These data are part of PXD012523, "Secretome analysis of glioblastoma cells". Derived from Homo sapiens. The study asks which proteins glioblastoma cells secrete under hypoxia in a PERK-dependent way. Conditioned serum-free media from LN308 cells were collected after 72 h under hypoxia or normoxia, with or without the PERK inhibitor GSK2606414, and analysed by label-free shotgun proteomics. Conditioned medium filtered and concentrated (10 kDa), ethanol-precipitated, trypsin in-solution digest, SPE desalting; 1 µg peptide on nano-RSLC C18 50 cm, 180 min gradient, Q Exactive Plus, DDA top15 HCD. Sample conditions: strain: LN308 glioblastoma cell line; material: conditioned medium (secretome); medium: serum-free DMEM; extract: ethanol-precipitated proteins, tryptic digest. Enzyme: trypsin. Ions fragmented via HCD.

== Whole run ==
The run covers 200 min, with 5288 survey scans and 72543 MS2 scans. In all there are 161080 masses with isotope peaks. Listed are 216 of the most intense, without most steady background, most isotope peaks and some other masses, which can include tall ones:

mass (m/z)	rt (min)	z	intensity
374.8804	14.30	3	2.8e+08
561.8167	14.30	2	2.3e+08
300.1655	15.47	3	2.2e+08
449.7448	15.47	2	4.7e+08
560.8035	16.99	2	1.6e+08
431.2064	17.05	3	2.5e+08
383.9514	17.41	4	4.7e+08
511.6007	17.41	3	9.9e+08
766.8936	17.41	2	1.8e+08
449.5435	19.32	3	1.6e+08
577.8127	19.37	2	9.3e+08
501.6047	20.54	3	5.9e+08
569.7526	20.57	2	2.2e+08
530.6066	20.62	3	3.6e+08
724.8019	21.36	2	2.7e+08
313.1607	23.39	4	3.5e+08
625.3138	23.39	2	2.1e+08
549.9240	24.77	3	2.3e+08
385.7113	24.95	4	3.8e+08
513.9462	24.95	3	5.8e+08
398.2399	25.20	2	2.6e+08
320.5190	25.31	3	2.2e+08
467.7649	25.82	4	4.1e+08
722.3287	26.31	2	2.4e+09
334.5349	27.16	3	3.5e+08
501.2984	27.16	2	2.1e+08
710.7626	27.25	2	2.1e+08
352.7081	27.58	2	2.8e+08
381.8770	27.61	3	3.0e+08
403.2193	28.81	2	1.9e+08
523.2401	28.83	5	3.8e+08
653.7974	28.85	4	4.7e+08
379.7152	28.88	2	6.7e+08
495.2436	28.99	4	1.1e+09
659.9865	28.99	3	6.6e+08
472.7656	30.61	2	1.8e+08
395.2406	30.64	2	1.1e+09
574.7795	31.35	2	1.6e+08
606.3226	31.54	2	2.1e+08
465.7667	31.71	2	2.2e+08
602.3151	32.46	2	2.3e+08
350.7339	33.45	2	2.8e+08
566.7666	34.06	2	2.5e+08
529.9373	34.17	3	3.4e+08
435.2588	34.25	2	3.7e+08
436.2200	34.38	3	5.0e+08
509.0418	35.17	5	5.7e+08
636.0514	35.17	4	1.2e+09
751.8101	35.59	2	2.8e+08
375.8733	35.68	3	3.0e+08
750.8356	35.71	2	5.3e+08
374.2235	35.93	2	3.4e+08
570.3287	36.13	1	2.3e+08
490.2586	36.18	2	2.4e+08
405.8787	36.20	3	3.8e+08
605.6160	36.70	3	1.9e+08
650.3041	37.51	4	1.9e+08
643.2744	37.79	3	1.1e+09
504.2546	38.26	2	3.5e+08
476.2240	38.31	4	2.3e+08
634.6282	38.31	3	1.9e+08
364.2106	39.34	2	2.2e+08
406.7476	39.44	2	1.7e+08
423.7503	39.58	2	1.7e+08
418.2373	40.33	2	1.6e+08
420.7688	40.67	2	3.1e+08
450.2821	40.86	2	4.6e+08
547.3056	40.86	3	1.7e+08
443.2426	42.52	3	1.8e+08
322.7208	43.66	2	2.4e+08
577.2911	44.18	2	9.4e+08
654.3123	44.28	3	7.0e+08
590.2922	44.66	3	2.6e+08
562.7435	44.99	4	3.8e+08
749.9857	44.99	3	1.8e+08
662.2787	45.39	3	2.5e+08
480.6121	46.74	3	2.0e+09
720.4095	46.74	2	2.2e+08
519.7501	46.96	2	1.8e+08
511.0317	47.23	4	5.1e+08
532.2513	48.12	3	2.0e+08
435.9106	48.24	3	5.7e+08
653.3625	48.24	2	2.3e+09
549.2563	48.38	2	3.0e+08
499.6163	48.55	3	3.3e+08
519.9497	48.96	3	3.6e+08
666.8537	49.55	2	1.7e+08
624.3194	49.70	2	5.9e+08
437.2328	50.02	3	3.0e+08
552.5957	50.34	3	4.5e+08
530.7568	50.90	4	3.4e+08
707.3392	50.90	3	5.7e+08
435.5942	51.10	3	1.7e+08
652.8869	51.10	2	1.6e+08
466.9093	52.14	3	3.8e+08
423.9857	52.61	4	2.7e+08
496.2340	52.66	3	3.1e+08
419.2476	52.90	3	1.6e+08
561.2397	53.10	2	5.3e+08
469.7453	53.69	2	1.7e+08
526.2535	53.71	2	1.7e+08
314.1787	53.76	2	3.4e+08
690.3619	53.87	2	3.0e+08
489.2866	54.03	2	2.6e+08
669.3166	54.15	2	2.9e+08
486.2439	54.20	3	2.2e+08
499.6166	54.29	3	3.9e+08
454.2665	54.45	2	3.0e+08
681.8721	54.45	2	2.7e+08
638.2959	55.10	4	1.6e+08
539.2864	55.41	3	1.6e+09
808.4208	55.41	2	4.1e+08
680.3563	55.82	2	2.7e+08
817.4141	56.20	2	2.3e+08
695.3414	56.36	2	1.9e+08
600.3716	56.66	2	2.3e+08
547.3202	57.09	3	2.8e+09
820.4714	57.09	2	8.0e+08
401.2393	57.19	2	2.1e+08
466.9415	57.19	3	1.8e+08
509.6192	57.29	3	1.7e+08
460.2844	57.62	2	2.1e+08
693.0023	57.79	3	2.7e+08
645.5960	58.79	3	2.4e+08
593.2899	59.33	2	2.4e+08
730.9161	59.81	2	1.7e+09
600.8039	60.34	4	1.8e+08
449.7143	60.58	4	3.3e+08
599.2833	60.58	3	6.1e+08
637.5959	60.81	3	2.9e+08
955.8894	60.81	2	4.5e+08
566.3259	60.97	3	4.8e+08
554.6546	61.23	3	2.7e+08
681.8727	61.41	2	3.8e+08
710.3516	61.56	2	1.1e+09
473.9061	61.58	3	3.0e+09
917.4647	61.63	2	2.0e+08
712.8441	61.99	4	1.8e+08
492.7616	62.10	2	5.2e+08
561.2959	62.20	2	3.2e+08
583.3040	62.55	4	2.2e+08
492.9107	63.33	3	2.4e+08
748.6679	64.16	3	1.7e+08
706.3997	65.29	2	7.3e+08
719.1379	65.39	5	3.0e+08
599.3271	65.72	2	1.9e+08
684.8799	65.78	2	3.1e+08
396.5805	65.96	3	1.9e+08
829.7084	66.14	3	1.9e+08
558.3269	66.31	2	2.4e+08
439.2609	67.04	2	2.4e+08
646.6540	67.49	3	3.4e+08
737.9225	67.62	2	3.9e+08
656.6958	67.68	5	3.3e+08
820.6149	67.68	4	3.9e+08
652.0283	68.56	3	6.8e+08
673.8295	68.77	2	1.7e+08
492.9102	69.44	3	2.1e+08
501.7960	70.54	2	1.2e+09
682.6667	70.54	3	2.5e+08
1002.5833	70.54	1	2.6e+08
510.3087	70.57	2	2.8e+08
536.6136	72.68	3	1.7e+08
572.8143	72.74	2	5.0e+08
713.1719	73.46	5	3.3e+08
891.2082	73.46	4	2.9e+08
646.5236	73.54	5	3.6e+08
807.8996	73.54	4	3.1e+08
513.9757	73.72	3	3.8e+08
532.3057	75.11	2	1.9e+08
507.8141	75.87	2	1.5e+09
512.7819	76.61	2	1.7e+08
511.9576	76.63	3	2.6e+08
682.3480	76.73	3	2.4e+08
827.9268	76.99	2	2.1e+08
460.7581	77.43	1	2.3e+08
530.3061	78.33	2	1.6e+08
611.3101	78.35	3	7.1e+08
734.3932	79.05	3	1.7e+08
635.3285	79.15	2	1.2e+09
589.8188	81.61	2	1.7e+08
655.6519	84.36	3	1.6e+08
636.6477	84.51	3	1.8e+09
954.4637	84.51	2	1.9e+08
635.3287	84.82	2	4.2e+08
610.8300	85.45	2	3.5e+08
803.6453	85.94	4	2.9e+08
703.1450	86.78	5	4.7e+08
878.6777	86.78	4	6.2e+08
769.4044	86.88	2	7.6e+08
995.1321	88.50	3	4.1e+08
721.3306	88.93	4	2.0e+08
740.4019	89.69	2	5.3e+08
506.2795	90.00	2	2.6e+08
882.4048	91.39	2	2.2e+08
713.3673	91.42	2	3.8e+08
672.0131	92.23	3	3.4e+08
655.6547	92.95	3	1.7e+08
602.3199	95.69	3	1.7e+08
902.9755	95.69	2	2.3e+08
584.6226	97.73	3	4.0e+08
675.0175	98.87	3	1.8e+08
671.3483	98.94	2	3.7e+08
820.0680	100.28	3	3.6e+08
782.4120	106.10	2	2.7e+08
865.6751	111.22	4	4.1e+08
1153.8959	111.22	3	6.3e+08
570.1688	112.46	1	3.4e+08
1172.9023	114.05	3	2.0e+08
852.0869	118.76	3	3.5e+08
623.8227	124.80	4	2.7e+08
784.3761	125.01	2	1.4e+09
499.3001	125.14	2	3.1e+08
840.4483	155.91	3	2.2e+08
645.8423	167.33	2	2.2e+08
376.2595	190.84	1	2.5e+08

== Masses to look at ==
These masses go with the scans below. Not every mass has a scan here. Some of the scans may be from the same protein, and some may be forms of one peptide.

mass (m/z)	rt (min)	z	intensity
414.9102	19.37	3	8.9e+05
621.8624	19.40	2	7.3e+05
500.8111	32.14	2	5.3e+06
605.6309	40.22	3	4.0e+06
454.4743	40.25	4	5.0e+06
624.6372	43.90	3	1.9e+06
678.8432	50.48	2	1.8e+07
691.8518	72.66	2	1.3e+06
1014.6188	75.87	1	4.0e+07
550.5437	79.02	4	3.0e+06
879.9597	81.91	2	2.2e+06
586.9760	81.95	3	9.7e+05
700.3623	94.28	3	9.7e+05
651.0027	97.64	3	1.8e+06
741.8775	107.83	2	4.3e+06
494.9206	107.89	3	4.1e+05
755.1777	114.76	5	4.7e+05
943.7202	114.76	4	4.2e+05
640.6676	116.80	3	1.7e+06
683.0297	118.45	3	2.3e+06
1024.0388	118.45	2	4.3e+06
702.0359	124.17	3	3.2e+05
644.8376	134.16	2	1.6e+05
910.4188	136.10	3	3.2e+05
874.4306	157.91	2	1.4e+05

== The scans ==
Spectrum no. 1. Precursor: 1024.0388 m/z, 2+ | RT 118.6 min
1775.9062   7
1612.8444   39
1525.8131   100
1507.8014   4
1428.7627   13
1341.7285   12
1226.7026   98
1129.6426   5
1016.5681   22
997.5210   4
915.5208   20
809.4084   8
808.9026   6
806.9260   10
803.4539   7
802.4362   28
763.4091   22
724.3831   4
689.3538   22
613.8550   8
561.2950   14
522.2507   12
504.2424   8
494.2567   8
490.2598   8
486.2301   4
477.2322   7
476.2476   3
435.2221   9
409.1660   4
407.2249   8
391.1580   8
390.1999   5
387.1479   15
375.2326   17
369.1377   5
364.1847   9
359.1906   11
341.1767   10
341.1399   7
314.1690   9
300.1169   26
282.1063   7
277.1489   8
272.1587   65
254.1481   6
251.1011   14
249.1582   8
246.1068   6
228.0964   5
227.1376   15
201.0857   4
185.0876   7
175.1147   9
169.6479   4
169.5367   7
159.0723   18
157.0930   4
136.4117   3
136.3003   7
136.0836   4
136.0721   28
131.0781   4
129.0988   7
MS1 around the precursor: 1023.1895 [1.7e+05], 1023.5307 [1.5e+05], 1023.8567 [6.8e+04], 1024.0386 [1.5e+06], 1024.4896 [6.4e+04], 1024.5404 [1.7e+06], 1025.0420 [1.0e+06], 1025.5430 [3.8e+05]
Leading candidate: SALYSPSDPLTLLQADTVR
Reliability: 99%
Source protein: Sulfhydryl oxidase 1 (QSOX1, O00391)
Identified fragments: YS internal at 251.1011 | b3-H2O at 254.1481 | b3 at 272.1587 | PSD-H2O internal at 282.1063 | PSD internal at 300.1169 | LYS internal at 364.1847 | y3 at 375.2326 | SPSD internal at 387.1479 | a4 at 407.2249 | b4 at 435.2221 | y4 at 490.2598 | a5 at 494.2567 | b5-H2O at 504.2424 | b5 at 522.2507 | y5 at 561.2950 | y11++ at 613.8550 | y6 at 689.3538 | y14++ at 763.4091 | y7 at 802.4362 | y15++ at 806.9260 | y8 at 915.5208 | y9 at 1016.5681 | y10 at 1129.6426 | y11 at 1226.7026 | y12 at 1341.7285 | y13 at 1428.7627 | y14-H2O at 1507.8014 | y14 at 1525.8131 | y15 at 1612.8444 | y16 at 1775.9062

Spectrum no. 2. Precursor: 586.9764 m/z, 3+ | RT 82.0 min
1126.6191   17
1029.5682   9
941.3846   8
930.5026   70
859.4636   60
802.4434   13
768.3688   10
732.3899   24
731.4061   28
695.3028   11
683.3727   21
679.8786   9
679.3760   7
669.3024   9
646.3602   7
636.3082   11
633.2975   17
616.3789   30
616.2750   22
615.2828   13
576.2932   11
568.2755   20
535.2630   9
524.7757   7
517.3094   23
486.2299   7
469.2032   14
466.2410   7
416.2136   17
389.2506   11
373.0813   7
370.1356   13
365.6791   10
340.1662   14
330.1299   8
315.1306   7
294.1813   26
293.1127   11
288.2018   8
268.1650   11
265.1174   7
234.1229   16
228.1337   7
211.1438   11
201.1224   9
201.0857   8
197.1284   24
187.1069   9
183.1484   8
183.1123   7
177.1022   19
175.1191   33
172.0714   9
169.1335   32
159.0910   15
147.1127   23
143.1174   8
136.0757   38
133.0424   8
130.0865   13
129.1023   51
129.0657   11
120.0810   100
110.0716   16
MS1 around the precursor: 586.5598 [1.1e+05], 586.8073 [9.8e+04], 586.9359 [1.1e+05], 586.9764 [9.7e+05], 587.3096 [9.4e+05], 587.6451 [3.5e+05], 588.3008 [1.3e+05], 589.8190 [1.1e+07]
Leading candidate: NGSGAVFPVAGADVQTLR
Reliability: 99%
Source protein: Sulfhydryl oxidase 1 (QSOX1, O00391)
Identified fragments: imm. F at 120.0810 | GA internal at 129.0657 | PV-CO internal at 169.1335 | b2 at 172.0714 | y1 at 175.1191 | PV internal at 197.1284 | VQ internal at 228.1337 | PVA internal at 268.1650 | y2 at 288.2018 | AGAD internal at 315.1306 | b5-NH3 at 370.1356 | y3 at 389.2506 | b6-NH3 at 469.2032 | b6 at 486.2299 | y4 at 517.3094 | b7-H2O at 615.2828 | b7-NH3 at 616.2750 | y5 at 616.3789 | b7 at 633.2975 | y6 at 731.4061 | y7 at 802.4434 | y8 at 859.4636 | y9 at 930.5026 | y10 at 1029.5682 | y11 at 1126.6191

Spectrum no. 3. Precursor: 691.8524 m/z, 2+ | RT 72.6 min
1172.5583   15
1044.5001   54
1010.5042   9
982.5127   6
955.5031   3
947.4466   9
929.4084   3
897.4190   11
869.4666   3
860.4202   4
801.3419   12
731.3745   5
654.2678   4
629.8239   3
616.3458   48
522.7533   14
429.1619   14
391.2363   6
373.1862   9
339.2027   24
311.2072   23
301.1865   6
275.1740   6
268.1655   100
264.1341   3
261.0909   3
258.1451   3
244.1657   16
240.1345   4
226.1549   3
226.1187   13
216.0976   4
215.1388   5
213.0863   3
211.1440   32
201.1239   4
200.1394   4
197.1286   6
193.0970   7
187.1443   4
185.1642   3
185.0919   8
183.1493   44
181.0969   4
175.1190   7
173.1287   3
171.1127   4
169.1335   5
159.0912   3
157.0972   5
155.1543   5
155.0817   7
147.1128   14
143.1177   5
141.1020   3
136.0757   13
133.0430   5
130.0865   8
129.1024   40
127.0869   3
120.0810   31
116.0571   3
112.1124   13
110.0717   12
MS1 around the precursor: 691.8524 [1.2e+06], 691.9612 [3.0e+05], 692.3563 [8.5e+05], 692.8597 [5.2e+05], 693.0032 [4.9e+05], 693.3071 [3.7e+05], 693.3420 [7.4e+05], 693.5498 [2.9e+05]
Leading candidate: (+26.02)-LAGAPSEDPQFPK
Reliability: 90%
Source protein: Sulfhydryl oxidase 1 (QSOX1, O00391)
Identified fragments: a1 at 112.1124 | imm. F at 120.0810 | y1-H2O at 129.1024 | y1-NH3 at 130.0865 | y1 at 147.1128 | PS-CO internal at 157.0972 | a2 at 183.1493 | PS internal at 185.0919 | b2 at 211.1440 | DP internal at 213.0863 | PQ internal at 226.1187 | y2-H2O at 226.1549 | y2 at 244.1657 | b3 at 268.1655 | a4 at 311.2072 | b4 at 339.2027 | PQF internal at 373.1862 | y3 at 391.2363 | PSED internal at 429.1619 | y9++ at 522.7533 | y5 at 616.3458 | y6 at 731.3745 | y7 at 860.4202 | y8 at 947.4466 | y9 at 1044.5001 | y11 at 1172.5583

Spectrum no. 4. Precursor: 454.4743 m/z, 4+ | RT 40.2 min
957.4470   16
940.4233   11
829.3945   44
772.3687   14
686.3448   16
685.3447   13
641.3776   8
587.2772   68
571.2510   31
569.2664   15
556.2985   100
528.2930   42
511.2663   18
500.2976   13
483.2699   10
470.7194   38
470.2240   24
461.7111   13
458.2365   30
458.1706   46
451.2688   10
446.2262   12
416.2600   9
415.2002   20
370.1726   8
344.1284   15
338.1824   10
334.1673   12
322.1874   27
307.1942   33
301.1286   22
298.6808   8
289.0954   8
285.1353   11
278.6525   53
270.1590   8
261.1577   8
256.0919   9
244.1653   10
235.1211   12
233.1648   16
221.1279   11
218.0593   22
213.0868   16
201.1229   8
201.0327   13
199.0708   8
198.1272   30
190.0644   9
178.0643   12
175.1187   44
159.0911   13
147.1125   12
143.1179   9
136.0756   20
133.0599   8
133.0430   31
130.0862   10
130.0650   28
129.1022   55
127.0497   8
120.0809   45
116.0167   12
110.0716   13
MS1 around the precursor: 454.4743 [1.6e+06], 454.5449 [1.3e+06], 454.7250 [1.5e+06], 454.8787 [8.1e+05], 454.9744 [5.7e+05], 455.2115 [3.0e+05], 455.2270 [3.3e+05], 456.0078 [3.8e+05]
Leading candidate: KVNWIGC(+57.02)QGSEPHFR
Reliability: 99%
Source protein: Sulfhydryl oxidase 1 (QSOX1, O00391)
Identified fragments: imm. H at 110.0716 | imm. F at 120.0809 | imm. C(cam) at 133.0430 | imm. W at 159.0911 | y1 at 175.1187 | GC(+57.02)-CO internal at 190.0644 | GC(+57.02) internal at 218.0593 | PH internal at 235.1211 | y4++ at 278.6525 | HF internal at 285.1353 | C(+57.02)Q internal at 289.0954 | NW internal at 301.1286 | y2 at 322.1874 | y5-H2O++ at 334.1673 | y7++ at 415.2002 | y8-H2O++ at 470.2240 | y8-NH3++ at 470.7194 | a4 at 500.2976 | b4-NH3 at 511.2663 | b4 at 528.2930 | y4 at 556.2985 | b5 at 641.3776 | y5 at 685.3447 | y6 at 772.3687 | y7 at 829.3945 | y8-NH3 at 940.4233 | y8 at 957.4470

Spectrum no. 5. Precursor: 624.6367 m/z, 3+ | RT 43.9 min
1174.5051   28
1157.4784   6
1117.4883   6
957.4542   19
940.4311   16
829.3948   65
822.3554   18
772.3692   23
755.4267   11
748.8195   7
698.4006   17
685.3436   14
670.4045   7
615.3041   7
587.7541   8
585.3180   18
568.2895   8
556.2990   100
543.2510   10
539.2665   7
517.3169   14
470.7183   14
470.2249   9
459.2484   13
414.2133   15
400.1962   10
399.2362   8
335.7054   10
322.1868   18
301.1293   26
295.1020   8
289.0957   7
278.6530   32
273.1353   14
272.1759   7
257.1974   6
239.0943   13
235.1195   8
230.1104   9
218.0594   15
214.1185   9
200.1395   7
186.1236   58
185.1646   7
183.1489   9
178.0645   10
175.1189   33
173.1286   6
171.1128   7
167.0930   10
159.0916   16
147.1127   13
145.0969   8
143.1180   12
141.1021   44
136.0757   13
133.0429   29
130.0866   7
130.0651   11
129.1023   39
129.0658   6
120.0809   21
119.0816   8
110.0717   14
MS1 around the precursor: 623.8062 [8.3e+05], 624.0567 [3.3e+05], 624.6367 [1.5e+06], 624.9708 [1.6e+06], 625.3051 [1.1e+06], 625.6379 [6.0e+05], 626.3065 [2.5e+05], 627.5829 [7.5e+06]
Against scan 4, the neutral mass is about 57.02 Da heavier. The peaks in common include that scan's y1, y2, y4, y4++, y5, y6, y7 and y8. Shifted by that mass: that scan's b4 to 585.3180, b5 to 698.4006.
Leading candidate: (+57.02)-KVNWIGC(+57.02)QGSEPHFR
Reliability: 80%
Source protein: Sulfhydryl oxidase 1 (QSOX1, O00391), if the peptide is right
Identified fragments: imm. H at 110.0717 | imm. F at 120.0809 | imm. C(cam) at 133.0429 | IG-CO internal at 143.1180 | imm. W at 159.0916 | IG internal at 171.1128 | y1 at 175.1189 | b1 at 186.1236 | VN internal at 214.1185 | GC(+57.02) internal at 218.0594 | PH internal at 235.1195 | a2 at 257.1974 | NW-CO internal at 273.1353 | y4++ at 278.6530 | C(+57.02)Q internal at 289.0957 | NW internal at 301.1293 | y2 at 322.1868 | b3 at 399.2362 | VNW internal at 400.1962 | NWI internal at 414.2133 | y3 at 459.2484 | y8-H2O++ at 470.2249 | y8-NH3++ at 470.7183 | y4-NH3 at 539.2665 | y4 at 556.2990 | b4-NH3 at 568.2895 | b4 at 585.3180 | y10++ at 587.7541 | a5 at 670.4045 | y5 at 685.3436 | b5 at 698.4006 | b6 at 755.4267 | y6 at 772.3692 | y7 at 829.3948 | y8-NH3 at 940.4311 | y8 at 957.4542 | y9 at 1117.4883 | y10-NH3 at 1157.4784 | y10 at 1174.5051

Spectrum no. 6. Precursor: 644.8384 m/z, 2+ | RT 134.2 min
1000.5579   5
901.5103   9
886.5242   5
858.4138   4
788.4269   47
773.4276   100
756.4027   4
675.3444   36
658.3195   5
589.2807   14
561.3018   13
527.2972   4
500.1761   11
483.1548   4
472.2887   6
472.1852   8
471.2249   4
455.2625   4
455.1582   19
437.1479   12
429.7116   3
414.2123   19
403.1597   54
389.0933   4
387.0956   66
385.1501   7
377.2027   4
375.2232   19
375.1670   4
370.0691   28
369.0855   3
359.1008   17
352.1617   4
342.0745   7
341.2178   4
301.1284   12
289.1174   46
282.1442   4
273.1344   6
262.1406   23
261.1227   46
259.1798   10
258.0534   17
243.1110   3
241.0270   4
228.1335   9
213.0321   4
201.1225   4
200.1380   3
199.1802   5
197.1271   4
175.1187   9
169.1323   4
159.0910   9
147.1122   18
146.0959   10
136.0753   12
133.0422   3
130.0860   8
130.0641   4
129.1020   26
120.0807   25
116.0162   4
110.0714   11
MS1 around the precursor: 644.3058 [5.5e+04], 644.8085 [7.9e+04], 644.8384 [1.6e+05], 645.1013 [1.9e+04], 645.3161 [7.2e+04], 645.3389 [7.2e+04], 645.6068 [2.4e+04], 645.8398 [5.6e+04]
Leading candidate: (+26.02)-DFNIPGFPTVR
Reliability: 80%
Source protein: Sulfhydryl oxidase 1 (QSOX1, O00391), if the peptide is right
Identified fragments: imm. F at 120.0807 | y1 at 175.1187 | a2 at 261.1227 | b2 at 289.1174 | a3 at 375.1670 | b3-H2O at 385.1501 | b3 at 403.1597 | y4-NH3 at 455.2625 | y4 at 472.2887 | y7-NH3 at 756.4027 | y7 at 773.4276 | y8 at 886.5242 | y9 at 1000.5579

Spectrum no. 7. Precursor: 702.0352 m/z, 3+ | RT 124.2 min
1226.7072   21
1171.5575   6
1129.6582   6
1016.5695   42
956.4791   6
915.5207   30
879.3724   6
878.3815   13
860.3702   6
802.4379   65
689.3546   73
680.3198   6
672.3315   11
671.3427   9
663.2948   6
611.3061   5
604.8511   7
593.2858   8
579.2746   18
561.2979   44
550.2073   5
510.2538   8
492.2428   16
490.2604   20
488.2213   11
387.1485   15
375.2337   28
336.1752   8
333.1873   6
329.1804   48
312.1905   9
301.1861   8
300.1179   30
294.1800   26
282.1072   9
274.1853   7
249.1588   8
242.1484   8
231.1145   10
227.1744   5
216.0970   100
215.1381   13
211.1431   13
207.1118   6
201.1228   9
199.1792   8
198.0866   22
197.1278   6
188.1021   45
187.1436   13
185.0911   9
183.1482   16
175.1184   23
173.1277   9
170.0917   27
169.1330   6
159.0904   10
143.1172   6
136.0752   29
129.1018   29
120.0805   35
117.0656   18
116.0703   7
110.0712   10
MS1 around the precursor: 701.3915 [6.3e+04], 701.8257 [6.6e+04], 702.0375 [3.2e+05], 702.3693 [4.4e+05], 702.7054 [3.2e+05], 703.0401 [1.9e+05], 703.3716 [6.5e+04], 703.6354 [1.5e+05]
Against scan 1, this peptide measures about 57.02 Da heavier. The peaks in common include that scan's y4, y5, y6, y7, y8, y9, y10 and y11. Shifted by that mass: that scan's b3 to 329.1804, b4 to 492.2428, b5 to 579.2746.
Leading candidate: (+57.02)-SALYSPSDPLTLLQADTVR
Reliability: 75%
Source protein: Sulfhydryl oxidase 1 (QSOX1, O00391), if the peptide is right
Identified fragments: a1 at 117.0656 | imm. Y at 136.0752 | TV-CO internal at 173.1277 | y1 at 175.1184 | PL-CO internal at 183.1482 | SP internal at 185.0911 | LT-CO internal at 187.1436 | a2 at 188.1021 | LT-H2O internal at 197.1278 | b2-H2O at 198.0866 | LL-CO internal at 199.1792 | TV internal at 201.1228 | PL internal at 211.1431 | LT internal at 215.1381 | b2 at 216.0970 | LL internal at 227.1744 | LQ internal at 242.1484 | y2 at 274.1853 | PSD-H2O internal at 282.1072 | PLT-H2O internal at 294.1800 | PSD internal at 300.1179 | a3 at 301.1861 | PLT internal at 312.1905 | b3 at 329.1804 | y6-H2O++ at 336.1752 | y3 at 375.2337 | SPSD internal at 387.1485 | y4 at 490.2604 | b4 at 492.2428 | PSDPL internal at 510.2538 | y5 at 561.2979 | b5 at 579.2746 | y11-H2O++ at 604.8511 | y6-H2O at 671.3427 | y6-NH3 at 672.3315 | y6 at 689.3546 | y7 at 802.4379 | b8-H2O at 860.3702 | b8 at 878.3815 | y8 at 915.5207 | y9 at 1016.5695 | y10 at 1129.6582 | b11-H2O at 1171.5575 | y11 at 1226.7072

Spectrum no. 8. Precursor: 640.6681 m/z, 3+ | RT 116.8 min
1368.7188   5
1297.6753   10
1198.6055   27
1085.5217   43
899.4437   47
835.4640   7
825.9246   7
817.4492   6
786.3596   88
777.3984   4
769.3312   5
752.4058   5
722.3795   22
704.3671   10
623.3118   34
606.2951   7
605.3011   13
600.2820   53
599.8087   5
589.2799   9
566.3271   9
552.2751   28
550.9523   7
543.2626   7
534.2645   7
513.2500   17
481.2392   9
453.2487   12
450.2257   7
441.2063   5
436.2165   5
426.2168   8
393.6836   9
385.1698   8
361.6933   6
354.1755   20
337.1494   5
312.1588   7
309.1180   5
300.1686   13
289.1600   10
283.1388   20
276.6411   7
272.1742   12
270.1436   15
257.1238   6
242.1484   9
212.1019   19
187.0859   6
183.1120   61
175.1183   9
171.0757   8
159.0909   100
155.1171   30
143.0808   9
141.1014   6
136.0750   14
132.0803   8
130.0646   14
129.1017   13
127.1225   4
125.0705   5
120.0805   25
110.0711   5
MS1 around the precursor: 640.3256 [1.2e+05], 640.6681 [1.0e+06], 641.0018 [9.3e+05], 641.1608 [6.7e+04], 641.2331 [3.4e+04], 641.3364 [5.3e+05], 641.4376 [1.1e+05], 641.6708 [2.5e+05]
Leading candidate: (+26.02)-VGSPNAAVLWLWSSHNR
Reliability: 75%
Source protein: Sulfhydryl oxidase 1 (QSOX1, O00391), if the peptide is right
Identified fragments: imm. H at 110.0711 | AA internal at 143.0808 | a2 at 155.1171 | imm. W at 159.0909 | y1 at 175.1183 | b2 at 183.1120 | PN internal at 212.1019 | a3 at 242.1484 | NAA internal at 257.1238 | b3 at 270.1436 | LW-CO internal at 272.1742 | PNA internal at 283.1388 | y2 at 289.1600 | LW internal at 300.1686 | PNAA internal at 354.1755 | y6-NH3++ at 385.1698 | y6++ at 393.6836 | y3 at 426.2168 | y7++ at 450.2257 | b5 at 481.2392 | y4 at 513.2500 | b6-H2O at 534.2645 | y8++ at 543.2626 | y14+++ at 550.9523 | b6 at 552.2751 | PNAAVL internal at 566.3271 | y9++ at 599.8087 | y5 at 600.2820 | b7-H2O at 605.3011 | b7 at 623.3118 | b8-H2O at 704.3671 | b8 at 722.3795 | y6-NH3 at 769.3312 | y13++ at 777.3984 | y6 at 786.3596 | b9-H2O at 817.4492 | y14++ at 825.9246 | b9 at 835.4640 | y7 at 899.4437 | y8 at 1085.5217 | y9 at 1198.6055 | y10 at 1297.6753 | y11 at 1368.7188

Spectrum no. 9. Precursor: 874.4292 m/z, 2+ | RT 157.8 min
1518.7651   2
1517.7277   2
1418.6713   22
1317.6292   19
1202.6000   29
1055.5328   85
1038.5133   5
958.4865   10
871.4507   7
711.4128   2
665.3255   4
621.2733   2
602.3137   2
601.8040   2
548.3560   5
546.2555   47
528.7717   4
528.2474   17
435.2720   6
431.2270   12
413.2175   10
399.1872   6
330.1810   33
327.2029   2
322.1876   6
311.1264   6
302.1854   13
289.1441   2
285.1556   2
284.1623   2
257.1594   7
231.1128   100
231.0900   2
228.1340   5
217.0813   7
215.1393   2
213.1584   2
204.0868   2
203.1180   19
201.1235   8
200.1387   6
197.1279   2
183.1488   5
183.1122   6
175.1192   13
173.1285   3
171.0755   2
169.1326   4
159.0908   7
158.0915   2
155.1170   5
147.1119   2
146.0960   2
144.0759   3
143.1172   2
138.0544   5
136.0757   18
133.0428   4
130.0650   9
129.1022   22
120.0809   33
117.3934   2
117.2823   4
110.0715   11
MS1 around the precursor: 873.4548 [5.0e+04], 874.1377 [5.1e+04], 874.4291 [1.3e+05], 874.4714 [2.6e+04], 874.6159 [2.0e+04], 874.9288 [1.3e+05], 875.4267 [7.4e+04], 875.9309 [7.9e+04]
Leading candidate: (+26.02)-FGVTDFPSC(+57.02)YLLFR
Reliability: 90%
Source protein: Sulfhydryl oxidase 1 (QSOX1, O00391)
Identified fragments: imm. F at 120.0809 | imm. C(cam) at 133.0428 | imm. Y at 136.0757 | a1 at 146.0960 | y1-NH3 at 158.0915 | VT-CO internal at 173.1285 | y1 at 175.1192 | VT-H2O internal at 183.1122 | VT internal at 201.1235 | a2 at 203.1180 | TD internal at 217.0813 | b2 at 231.1128 | a3 at 302.1854 | y2 at 322.1876 | b3 at 330.1810 | b4-H2O at 413.2175 | b4 at 431.2270 | y3 at 435.2720 | b5-H2O at 528.2474 | b5 at 546.2555 | y4 at 548.3560 | y9++ at 601.8040 | PSC(+57.02)YL internal at 621.2733 | y5 at 711.4128 | y6 at 871.4507 | y7 at 958.4865 | y8-NH3 at 1038.5133 | y8 at 1055.5328 | y9 at 1202.6000 | y10 at 1317.6292 | y11 at 1418.6713

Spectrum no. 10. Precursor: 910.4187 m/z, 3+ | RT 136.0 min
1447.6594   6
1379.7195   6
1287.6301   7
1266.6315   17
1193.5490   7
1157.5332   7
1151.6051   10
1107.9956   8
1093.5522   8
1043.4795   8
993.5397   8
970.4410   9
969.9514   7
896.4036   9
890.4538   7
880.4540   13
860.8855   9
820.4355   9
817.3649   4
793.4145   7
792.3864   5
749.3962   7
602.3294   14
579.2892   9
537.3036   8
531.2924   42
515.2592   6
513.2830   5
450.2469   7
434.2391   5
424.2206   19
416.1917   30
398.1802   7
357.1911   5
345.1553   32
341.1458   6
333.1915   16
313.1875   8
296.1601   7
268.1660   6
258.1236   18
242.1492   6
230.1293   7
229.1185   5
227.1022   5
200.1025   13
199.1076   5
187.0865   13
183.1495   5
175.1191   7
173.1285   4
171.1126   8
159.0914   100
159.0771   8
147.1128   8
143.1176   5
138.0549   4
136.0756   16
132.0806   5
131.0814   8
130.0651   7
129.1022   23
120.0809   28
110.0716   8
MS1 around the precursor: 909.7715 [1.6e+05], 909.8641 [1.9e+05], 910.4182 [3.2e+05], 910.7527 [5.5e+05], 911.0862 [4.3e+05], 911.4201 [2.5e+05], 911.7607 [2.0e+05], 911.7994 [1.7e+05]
Leading candidate: SAWAVEFFASWC(+57.02)GHC(+57.02)IAFAPTWK
Reliability: 99%
Source protein: Sulfhydryl oxidase 1 (QSOX1, O00391)
Identified fragments: imm. H at 110.0716 | imm. F at 120.0809 | y1-H2O at 129.1022 | a2 at 131.0814 | AV-CO internal at 143.1176 | y1 at 147.1128 | b2 at 159.0771 | imm. W at 159.0914 | AV internal at 171.1126 | PT internal at 199.1076 | VE internal at 229.1185 | AW-CO internal at 230.1293 | AW internal at 258.1236 | y2 at 333.1915 | b3 at 345.1553 | WAV internal at 357.1911 | b4-H2O at 398.1802 | b4 at 416.1917 | y3 at 434.2391 | y4-H2O at 513.2830 | b5 at 515.2592 | y4 at 531.2924 | y5 at 602.3294 | y6 at 749.3962 | y13++ at 817.3649 | y7 at 820.4355 | y14++ at 860.8855 | y15++ at 896.4036 | y17++ at 1043.4795 | y9 at 1093.5522 | y18++ at 1107.9956 | y19++ at 1157.5332 | y11 at 1287.6301 | y12 at 1447.6594

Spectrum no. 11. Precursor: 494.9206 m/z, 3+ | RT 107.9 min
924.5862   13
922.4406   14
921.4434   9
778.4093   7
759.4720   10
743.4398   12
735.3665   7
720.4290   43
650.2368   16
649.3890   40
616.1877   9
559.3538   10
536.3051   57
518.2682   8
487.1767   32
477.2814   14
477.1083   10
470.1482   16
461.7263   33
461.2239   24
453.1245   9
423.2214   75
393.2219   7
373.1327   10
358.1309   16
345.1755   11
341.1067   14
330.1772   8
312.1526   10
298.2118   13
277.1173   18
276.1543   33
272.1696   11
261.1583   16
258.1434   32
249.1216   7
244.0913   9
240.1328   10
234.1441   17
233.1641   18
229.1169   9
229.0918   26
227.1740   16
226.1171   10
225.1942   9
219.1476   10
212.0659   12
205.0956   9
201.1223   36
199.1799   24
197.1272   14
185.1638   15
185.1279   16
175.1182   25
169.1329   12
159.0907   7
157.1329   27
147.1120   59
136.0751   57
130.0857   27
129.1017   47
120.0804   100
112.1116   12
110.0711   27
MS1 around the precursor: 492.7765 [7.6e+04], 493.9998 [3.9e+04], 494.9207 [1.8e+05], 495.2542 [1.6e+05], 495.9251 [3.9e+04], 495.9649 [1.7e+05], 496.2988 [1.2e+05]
Leading candidate: NNEEYLALIFEK
Reliability: 99%
Source protein: Sulfhydryl oxidase 1 (QSOX1, O00391)
Identified fragments: imm. F at 120.0804 | y1-H2O at 129.1017 | y1-NH3 at 130.0857 | imm. Y at 136.0751 | y1 at 147.1120 | LA-CO internal at 157.1329 | LA internal at 185.1279 | LI-CO internal at 199.1799 | b2-NH3 at 212.0659 | LI internal at 227.1740 | b2 at 229.0918 | IF-CO internal at 233.1641 | NE internal at 244.0913 | FE-CO internal at 249.1216 | y2-H2O at 258.1434 | IF internal at 261.1583 | y2 at 276.1543 | FE internal at 277.1173 | LAL internal at 298.2118 | b3-NH3 at 341.1067 | b3 at 358.1309 | NEE internal at 373.1327 | y3 at 423.2214 | b4-NH3 at 470.1482 | b4 at 487.1767 | y4 at 536.3051 | y5 at 649.3890 | b5 at 650.2368 | y6 at 720.4290

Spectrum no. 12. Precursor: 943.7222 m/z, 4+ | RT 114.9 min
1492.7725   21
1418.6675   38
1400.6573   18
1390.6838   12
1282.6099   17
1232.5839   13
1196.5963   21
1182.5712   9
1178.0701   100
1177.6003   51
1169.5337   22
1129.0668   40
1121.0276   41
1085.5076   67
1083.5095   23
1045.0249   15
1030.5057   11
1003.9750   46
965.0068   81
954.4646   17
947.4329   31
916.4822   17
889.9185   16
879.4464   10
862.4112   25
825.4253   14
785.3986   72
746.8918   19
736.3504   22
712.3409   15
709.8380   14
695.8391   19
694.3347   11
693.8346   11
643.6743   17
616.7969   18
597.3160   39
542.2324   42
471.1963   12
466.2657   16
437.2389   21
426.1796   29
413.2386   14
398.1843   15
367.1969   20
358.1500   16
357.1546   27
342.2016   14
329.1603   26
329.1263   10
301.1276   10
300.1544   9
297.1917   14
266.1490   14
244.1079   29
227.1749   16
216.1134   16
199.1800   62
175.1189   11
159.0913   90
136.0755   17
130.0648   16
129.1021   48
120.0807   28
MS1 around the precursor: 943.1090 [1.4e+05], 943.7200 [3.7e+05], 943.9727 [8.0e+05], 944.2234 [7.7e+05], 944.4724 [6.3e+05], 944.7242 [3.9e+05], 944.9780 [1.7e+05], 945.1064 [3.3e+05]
Leading candidate: LIDALESHHDTWPPAC(+57.02)PPLEPAKLEEIDGFFAR
Reliability: 90%
Source protein: Sulfhydryl oxidase 1 (QSOX1, O00391)
Identified fragments: imm. F at 120.0807 | imm. W at 159.0913 | y1 at 175.1189 | a2 at 199.1800 | b2 at 227.1749 | PPA internal at 266.1490 | PAK internal at 297.1917 | IDA internal at 300.1544 | PAC(+57.02) internal at 329.1263 | b3 at 342.2016 | b4 at 413.2386 | PPAC(+57.02) internal at 426.1796 | PPLE internal at 437.2389 | y5 at 597.3160 | b11++ at 616.7969 | y17+++ at 643.6743 | y6-H2O at 694.3347 | b12++ at 709.8380 | y6 at 712.3409 | y13++ at 746.8918 | y21+++ at 785.3986 | y7 at 825.4253 | y16++ at 916.4822 | y8 at 954.4646 | y17++ at 965.0068 | y18++ at 1045.0249 | y9 at 1083.5095 | y20++ at 1129.0668 | y21++ at 1177.6003 | y31+++ at 1182.5712 | y10 at 1196.5963 | b11 at 1232.5839 | b12-H2O at 1400.6573 | b12 at 1418.6675 | y13 at 1492.7725

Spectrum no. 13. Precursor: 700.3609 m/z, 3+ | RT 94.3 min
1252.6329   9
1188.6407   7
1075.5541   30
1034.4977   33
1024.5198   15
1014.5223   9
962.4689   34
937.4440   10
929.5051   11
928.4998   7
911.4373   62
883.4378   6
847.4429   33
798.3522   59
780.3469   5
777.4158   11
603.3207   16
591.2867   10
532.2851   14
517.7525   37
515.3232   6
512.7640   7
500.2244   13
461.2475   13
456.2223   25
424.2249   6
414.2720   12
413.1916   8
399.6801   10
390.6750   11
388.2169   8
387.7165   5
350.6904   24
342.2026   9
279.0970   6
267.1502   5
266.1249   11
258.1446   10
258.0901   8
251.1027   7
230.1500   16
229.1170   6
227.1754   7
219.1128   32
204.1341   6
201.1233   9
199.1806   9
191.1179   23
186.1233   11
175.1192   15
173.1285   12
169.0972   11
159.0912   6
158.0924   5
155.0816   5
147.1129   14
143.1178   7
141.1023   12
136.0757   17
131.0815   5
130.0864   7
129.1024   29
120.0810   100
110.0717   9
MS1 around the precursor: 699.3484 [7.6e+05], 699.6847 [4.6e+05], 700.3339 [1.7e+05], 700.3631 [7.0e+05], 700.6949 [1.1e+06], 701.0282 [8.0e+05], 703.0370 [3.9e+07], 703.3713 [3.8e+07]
Leading candidate: (+57.02)-AHFSPSNIILDFPAAGSAAR
Reliability: 35%
Next best: AH(+57.02)FSPSNIILDFPAAGSAAR, probability 35%
Source protein: Sulfhydryl oxidase 1 (QSOX1, O00391), if the peptide is right
Identified fragments, assuming the first: imm. H at 110.0717 | imm. F at 120.0810 | PA-CO internal at 141.1023 | y1-NH3 at 158.0924 | PA internal at 169.0972 | y1 at 175.1192 | II-CO internal at 199.1806 | LD-CO internal at 201.1233 | II internal at 227.1754 | LD internal at 229.1170 | b2 at 266.1249 | ILD internal at 342.2026 | y8++ at 350.6904 | b7-H2O++ at 390.6750 | b7++ at 399.6801 | b3 at 413.1916 | y9++ at 424.2249 | b8++ at 456.2223 | y5 at 461.2475 | b4 at 500.2244 | b9++ at 512.7640 | y6 at 532.2851 | y7 at 603.3207 | b7-H2O at 780.3469 | b7 at 798.3522 | y9 at 847.4429 | b17-NH3++ at 883.4378 | b8 at 911.4373 | y10 at 962.4689 | b9 at 1024.5198 | y11 at 1075.5541 | y12 at 1188.6407 | b11 at 1252.6329

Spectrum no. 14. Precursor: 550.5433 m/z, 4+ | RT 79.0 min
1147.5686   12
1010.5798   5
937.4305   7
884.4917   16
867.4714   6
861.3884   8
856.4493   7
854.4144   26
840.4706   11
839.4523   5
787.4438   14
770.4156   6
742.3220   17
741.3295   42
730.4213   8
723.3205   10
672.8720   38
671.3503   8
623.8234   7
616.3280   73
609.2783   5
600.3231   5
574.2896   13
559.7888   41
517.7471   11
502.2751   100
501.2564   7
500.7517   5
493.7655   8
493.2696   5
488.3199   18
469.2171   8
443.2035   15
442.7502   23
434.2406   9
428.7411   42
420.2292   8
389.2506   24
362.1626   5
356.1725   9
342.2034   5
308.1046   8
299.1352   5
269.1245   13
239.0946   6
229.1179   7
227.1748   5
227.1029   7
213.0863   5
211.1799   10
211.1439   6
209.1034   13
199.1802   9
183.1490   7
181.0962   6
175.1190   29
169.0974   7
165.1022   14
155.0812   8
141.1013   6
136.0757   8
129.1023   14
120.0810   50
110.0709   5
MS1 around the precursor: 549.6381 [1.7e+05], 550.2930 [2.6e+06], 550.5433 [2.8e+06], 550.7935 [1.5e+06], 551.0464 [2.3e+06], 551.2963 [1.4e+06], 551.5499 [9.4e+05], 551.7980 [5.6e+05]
Leading candidate: AHFSPSNIILDFPAAGSAARR with an M+1 precursor
Reliability: 99%
Source protein: Sulfhydryl oxidase 1 (QSOX1, O00391)
Identified fragments: imm. H at 110.0709 | imm. F at 120.0810 | PA-CO internal at 141.1013 | PA internal at 169.0974 | y1 at 175.1190 | II-CO internal at 199.1802 | b2 at 209.1034 | II internal at 227.1748 | LD internal at 229.1179 | PSN internal at 299.1352 | ILD internal at 342.2034 | b3 at 356.1725 | b7-H2O++ at 362.1626 | y9-NH3++ at 420.2292 | y9++ at 428.7411 | b4 at 443.2035 | HFSP internal at 469.2171 | y10-H2O++ at 493.2696 | y10-NH3++ at 493.7655 | y10++ at 502.2751 | y11++ at 559.7888 | y6-NH3 at 600.3231 | b6-H2O at 609.2783 | y12++ at 616.3280 | y13++ at 672.8720 | b7-H2O at 723.3205 | b7 at 741.3295 | y9-NH3 at 839.4523 | b8 at 854.4144

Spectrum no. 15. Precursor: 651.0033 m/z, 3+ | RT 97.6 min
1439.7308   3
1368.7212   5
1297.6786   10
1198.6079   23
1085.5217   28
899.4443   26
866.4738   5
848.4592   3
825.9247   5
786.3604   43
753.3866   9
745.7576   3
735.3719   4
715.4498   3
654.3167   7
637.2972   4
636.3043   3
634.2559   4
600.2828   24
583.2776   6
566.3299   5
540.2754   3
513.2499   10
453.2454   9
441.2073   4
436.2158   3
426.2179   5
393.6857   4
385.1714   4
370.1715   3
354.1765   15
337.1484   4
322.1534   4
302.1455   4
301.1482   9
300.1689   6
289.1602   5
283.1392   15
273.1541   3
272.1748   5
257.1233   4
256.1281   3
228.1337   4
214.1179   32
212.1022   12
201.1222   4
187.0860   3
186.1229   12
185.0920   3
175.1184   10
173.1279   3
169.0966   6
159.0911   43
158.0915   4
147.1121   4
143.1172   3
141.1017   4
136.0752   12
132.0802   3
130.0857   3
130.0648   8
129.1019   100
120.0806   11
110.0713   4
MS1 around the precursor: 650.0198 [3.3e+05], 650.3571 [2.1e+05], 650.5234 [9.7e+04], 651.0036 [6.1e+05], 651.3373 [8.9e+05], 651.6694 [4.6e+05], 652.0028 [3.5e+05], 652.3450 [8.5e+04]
Leading candidate: (+57.02)-VGSPNAAVLWLWSSHNR
Reliability: 65%
Source protein: Sulfhydryl oxidase 1 (QSOX1, O00391), if the peptide is right
Identified fragments: imm. H at 110.0713 | a1 at 129.1019 | y1-NH3 at 158.0915 | imm. W at 159.0911 | y1 at 175.1184 | SP internal at 185.0920 | a2 at 186.1229 | PN internal at 212.1022 | b2 at 214.1179 | NAA internal at 257.1233 | LW-CO internal at 272.1748 | a3 at 273.1541 | b3-H2O at 283.1392 | y2 at 289.1602 | LW internal at 300.1689 | b3 at 301.1482 | PNAA internal at 354.1765 | SPNA internal at 370.1715 | y6-NH3++ at 385.1714 | y6++ at 393.6857 | y3 at 426.2179 | PNAAV internal at 453.2454 | y4 at 513.2499 | PNAAVL internal at 566.3299 | b6 at 583.2776 | y5 at 600.2828 | b7-H2O at 636.3043 | b7-NH3 at 637.2972 | b7 at 654.3167 | b8-H2O at 735.3719 | b8 at 753.3866 | y6 at 786.3604 | y14++ at 825.9247 | b9-H2O at 848.4592 | b9 at 866.4738 | y7 at 899.4443 | y8 at 1085.5217 | y9 at 1198.6079 | y10 at 1297.6786 | y11 at 1368.7212

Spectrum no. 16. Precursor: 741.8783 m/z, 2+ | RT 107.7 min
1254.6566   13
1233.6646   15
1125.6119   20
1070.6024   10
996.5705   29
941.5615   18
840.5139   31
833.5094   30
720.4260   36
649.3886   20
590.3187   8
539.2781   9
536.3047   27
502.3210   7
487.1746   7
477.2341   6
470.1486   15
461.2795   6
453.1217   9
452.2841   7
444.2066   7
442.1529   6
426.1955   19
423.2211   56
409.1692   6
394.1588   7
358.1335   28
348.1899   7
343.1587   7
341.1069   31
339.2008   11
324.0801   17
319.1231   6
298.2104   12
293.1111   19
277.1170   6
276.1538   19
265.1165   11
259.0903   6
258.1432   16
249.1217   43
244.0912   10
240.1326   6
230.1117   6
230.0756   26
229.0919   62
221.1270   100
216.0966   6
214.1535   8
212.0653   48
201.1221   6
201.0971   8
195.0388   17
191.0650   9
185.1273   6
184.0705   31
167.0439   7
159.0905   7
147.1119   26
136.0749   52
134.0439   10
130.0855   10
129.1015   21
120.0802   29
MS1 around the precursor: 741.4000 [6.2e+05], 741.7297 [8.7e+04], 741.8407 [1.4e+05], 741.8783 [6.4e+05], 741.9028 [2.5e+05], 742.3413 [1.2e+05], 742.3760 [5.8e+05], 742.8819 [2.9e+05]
Same neutral mass as scan 11, in a different charge state and at about the same time. The peaks in common include that scan's b3, b4, y1, y2, y3, y4, y5 and y6.
Leading candidate: NNEEYLALIFEK
Reliability: 99%
Source protein: Sulfhydryl oxidase 1 (QSOX1, O00391)
Identified fragments: imm. F at 120.0802 | y1-H2O at 129.1015 | y1-NH3 at 130.0855 | imm. Y at 136.0749 | y1 at 147.1119 | LA internal at 185.1273 | a2 at 201.0971 | b2-NH3 at 212.0653 | NE-CO internal at 216.0966 | b2 at 229.0919 | NE internal at 244.0912 | y2-H2O at 258.1432 | EE internal at 259.0903 | EY-CO internal at 265.1165 | y2 at 276.1538 | FE internal at 277.1170 | EY internal at 293.1111 | LAL internal at 298.2104 | b3-NH3 at 341.1069 | YLA internal at 348.1899 | b3 at 358.1335 | y3 at 423.2211 | b4-NH3 at 470.1486 | EYLA internal at 477.2341 | b4 at 487.1746 | y4 at 536.3047 | y5 at 649.3886 | y6 at 720.4260 | y7 at 833.5094 | y8 at 996.5705 | y9 at 1125.6119 | y10 at 1254.6566
Probable co-eluting peptide: TFYETPLQLLEK (2+, m/z 741.40): b2 at 249.1217 | y4 at 502.3210 | y7 at 840.5139 | y8 at 941.5615 | y9 at 1070.6024 | y10 at 1233.6646

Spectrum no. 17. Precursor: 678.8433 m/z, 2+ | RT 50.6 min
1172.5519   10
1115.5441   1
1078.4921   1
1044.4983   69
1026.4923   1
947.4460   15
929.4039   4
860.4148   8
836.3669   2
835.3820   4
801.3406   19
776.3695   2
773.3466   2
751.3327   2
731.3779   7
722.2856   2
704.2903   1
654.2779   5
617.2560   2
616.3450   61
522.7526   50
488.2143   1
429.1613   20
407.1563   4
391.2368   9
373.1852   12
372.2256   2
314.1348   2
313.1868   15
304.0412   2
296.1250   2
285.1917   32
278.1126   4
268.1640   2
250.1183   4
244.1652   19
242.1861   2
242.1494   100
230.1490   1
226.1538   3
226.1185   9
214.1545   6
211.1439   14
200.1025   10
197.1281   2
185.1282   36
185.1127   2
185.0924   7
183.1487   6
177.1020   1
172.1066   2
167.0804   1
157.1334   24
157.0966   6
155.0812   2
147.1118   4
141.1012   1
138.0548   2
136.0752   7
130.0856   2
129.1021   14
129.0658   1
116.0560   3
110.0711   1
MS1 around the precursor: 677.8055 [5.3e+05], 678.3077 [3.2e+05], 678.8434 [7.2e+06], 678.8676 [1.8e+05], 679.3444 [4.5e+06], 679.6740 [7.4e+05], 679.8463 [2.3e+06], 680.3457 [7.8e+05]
Against scan 3, the neutral mass is about 26.02 Da lighter. Shared peaks include that scan's y3, y5, y6, y7, y8, y9, y9++ and y11. Moved by the same mass: that scan's b2 to 185.1282, b3 to 242.1494, b4 to 313.1868.
Leading candidate: LAGAPSEDPQFPK
Reliability: 99%
Source protein: Sulfhydryl oxidase 1 (QSOX1, O00391)
Identified fragments: AG internal at 129.0658 | y1-H2O at 129.1021 | y1-NH3 at 130.0856 | y1 at 147.1118 | PS-CO internal at 157.0966 | a2 at 157.1334 | PS-H2O internal at 167.0804 | PS internal at 185.0924 | b2 at 185.1282 | AGA internal at 200.1025 | a3 at 214.1545 | PQ internal at 226.1185 | y2-H2O at 226.1538 | b3 at 242.1494 | y2 at 244.1652 | a4 at 285.1917 | PSE-H2O internal at 296.1250 | b4 at 313.1868 | PSE internal at 314.1348 | PQF internal at 373.1852 | y3 at 391.2368 | PSED internal at 429.1613 | DPQF internal at 488.2143 | y9++ at 522.7526 | y5 at 616.3450 | y6 at 731.3779 | y7 at 860.4148 | y8 at 947.4460 | y9-H2O at 1026.4923 | y9 at 1044.4983 | y10 at 1115.5441 | y11 at 1172.5519

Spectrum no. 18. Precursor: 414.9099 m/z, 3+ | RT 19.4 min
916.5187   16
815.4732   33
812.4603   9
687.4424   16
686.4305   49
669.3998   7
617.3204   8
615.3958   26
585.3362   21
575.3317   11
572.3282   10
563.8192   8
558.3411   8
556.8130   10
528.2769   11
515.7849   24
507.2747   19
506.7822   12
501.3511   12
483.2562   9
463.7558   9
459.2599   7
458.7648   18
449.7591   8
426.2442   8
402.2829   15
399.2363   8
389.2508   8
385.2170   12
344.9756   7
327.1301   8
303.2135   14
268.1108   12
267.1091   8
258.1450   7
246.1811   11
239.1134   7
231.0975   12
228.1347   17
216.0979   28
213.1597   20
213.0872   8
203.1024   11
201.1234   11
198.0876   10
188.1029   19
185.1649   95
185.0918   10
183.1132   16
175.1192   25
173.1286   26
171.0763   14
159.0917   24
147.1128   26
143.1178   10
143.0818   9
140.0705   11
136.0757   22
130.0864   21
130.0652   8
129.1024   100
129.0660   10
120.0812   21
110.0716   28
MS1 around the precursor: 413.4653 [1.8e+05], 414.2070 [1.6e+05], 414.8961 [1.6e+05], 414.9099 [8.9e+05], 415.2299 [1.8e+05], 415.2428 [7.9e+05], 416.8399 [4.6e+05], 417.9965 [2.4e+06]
Leading candidate: VLNTEANVVRK
Reliability: 99%
Source protein: Sulfhydryl oxidase 1 (QSOX1, O00391)
Identified fragments: y1-H2O at 129.1024 | y1-NH3 at 130.0864 | y1 at 147.1128 | a2 at 185.1649 | NT-CO internal at 188.1029 | NT-H2O internal at 198.0876 | TE-CO internal at 203.1024 | TE-H2O internal at 213.0872 | b2 at 213.1597 | NT internal at 216.0979 | LN internal at 228.1347 | TE internal at 231.0975 | y2 at 303.2135 | y7-H2O++ at 399.2363 | y3 at 402.2829 | y8-H2O++ at 449.7591 | y8++ at 458.7648 | y4 at 501.3511 | y9-H2O++ at 506.7822 | y9-NH3++ at 507.2747 | y9++ at 515.7849 | y10-NH3++ at 563.8192 | y10++ at 572.3282 | y5 at 615.3958 | y6-NH3 at 669.3998 | y6 at 686.4305 | y7 at 815.4732 | y8 at 916.5187

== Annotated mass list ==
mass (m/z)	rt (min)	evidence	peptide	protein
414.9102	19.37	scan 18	VLNTEANVVRK	QSOX1
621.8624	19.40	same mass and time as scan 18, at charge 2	VLNTEANVVRK	QSOX1
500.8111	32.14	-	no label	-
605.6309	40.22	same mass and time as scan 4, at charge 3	KVNWIGC(+57.02)QGSEPHFR	QSOX1
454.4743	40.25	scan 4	KVNWIGC(+57.02)QGSEPHFR	QSOX1
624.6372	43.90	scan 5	(+57.02)-KVNWIGC(+57.02)QGSEPHFR (uncertain)	QSOX1, if the peptide is right
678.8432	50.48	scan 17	LAGAPSEDPQFPK	QSOX1
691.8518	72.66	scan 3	(+26.02)-LAGAPSEDPQFPK	QSOX1
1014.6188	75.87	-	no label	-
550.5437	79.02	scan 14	AHFSPSNIILDFPAAGSAARR with an M+1 precursor	QSOX1
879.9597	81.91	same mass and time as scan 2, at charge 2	NGSGAVFPVAGADVQTLR	QSOX1
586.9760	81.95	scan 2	NGSGAVFPVAGADVQTLR	QSOX1
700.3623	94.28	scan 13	(+57.02)-AHFSPSNIILDFPAAGSAAR (only a guess)	QSOX1, if the peptide is right
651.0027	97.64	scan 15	(+57.02)-VGSPNAAVLWLWSSHNR (uncertain)	QSOX1, if the peptide is right
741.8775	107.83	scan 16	NNEEYLALIFEK	QSOX1
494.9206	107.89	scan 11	NNEEYLALIFEK	QSOX1
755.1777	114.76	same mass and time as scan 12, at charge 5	LIDALESHHDTWPPAC(+57.02)PPLEPAKLEEIDGFFAR	QSOX1
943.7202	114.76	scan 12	LIDALESHHDTWPPAC(+57.02)PPLEPAKLEEIDGFFAR	QSOX1
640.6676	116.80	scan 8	(+26.02)-VGSPNAAVLWLWSSHNR (uncertain)	QSOX1, if the peptide is right
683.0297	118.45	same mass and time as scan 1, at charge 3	SALYSPSDPLTLLQADTVR	QSOX1
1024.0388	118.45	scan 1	SALYSPSDPLTLLQADTVR	QSOX1
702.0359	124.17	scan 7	(+57.02)-SALYSPSDPLTLLQADTVR (uncertain)	QSOX1, if the peptide is right
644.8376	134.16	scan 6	(+26.02)-DFNIPGFPTVR (uncertain)	QSOX1, if the peptide is right
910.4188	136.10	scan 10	SAWAVEFFASWC(+57.02)GHC(+57.02)IAFAPTWK	QSOX1
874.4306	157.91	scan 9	(+26.02)-FGVTDFPSC(+57.02)YLLFR	QSOX1

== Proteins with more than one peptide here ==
- Scans 1, 2, 3, 4, 9, 10, 11, 12, 14, 16, 17 and 18: 10 peptides of Sulfhydryl oxidase 1 (QSOX1, O00391). These scans cover residues 33-51, 59-81, 130-147, 150-194, 218-242, 387-401, 488-500 and 533-553 of its 747 residues. Scans 5, 6, 7, 8, 13 and 15 may belong here too.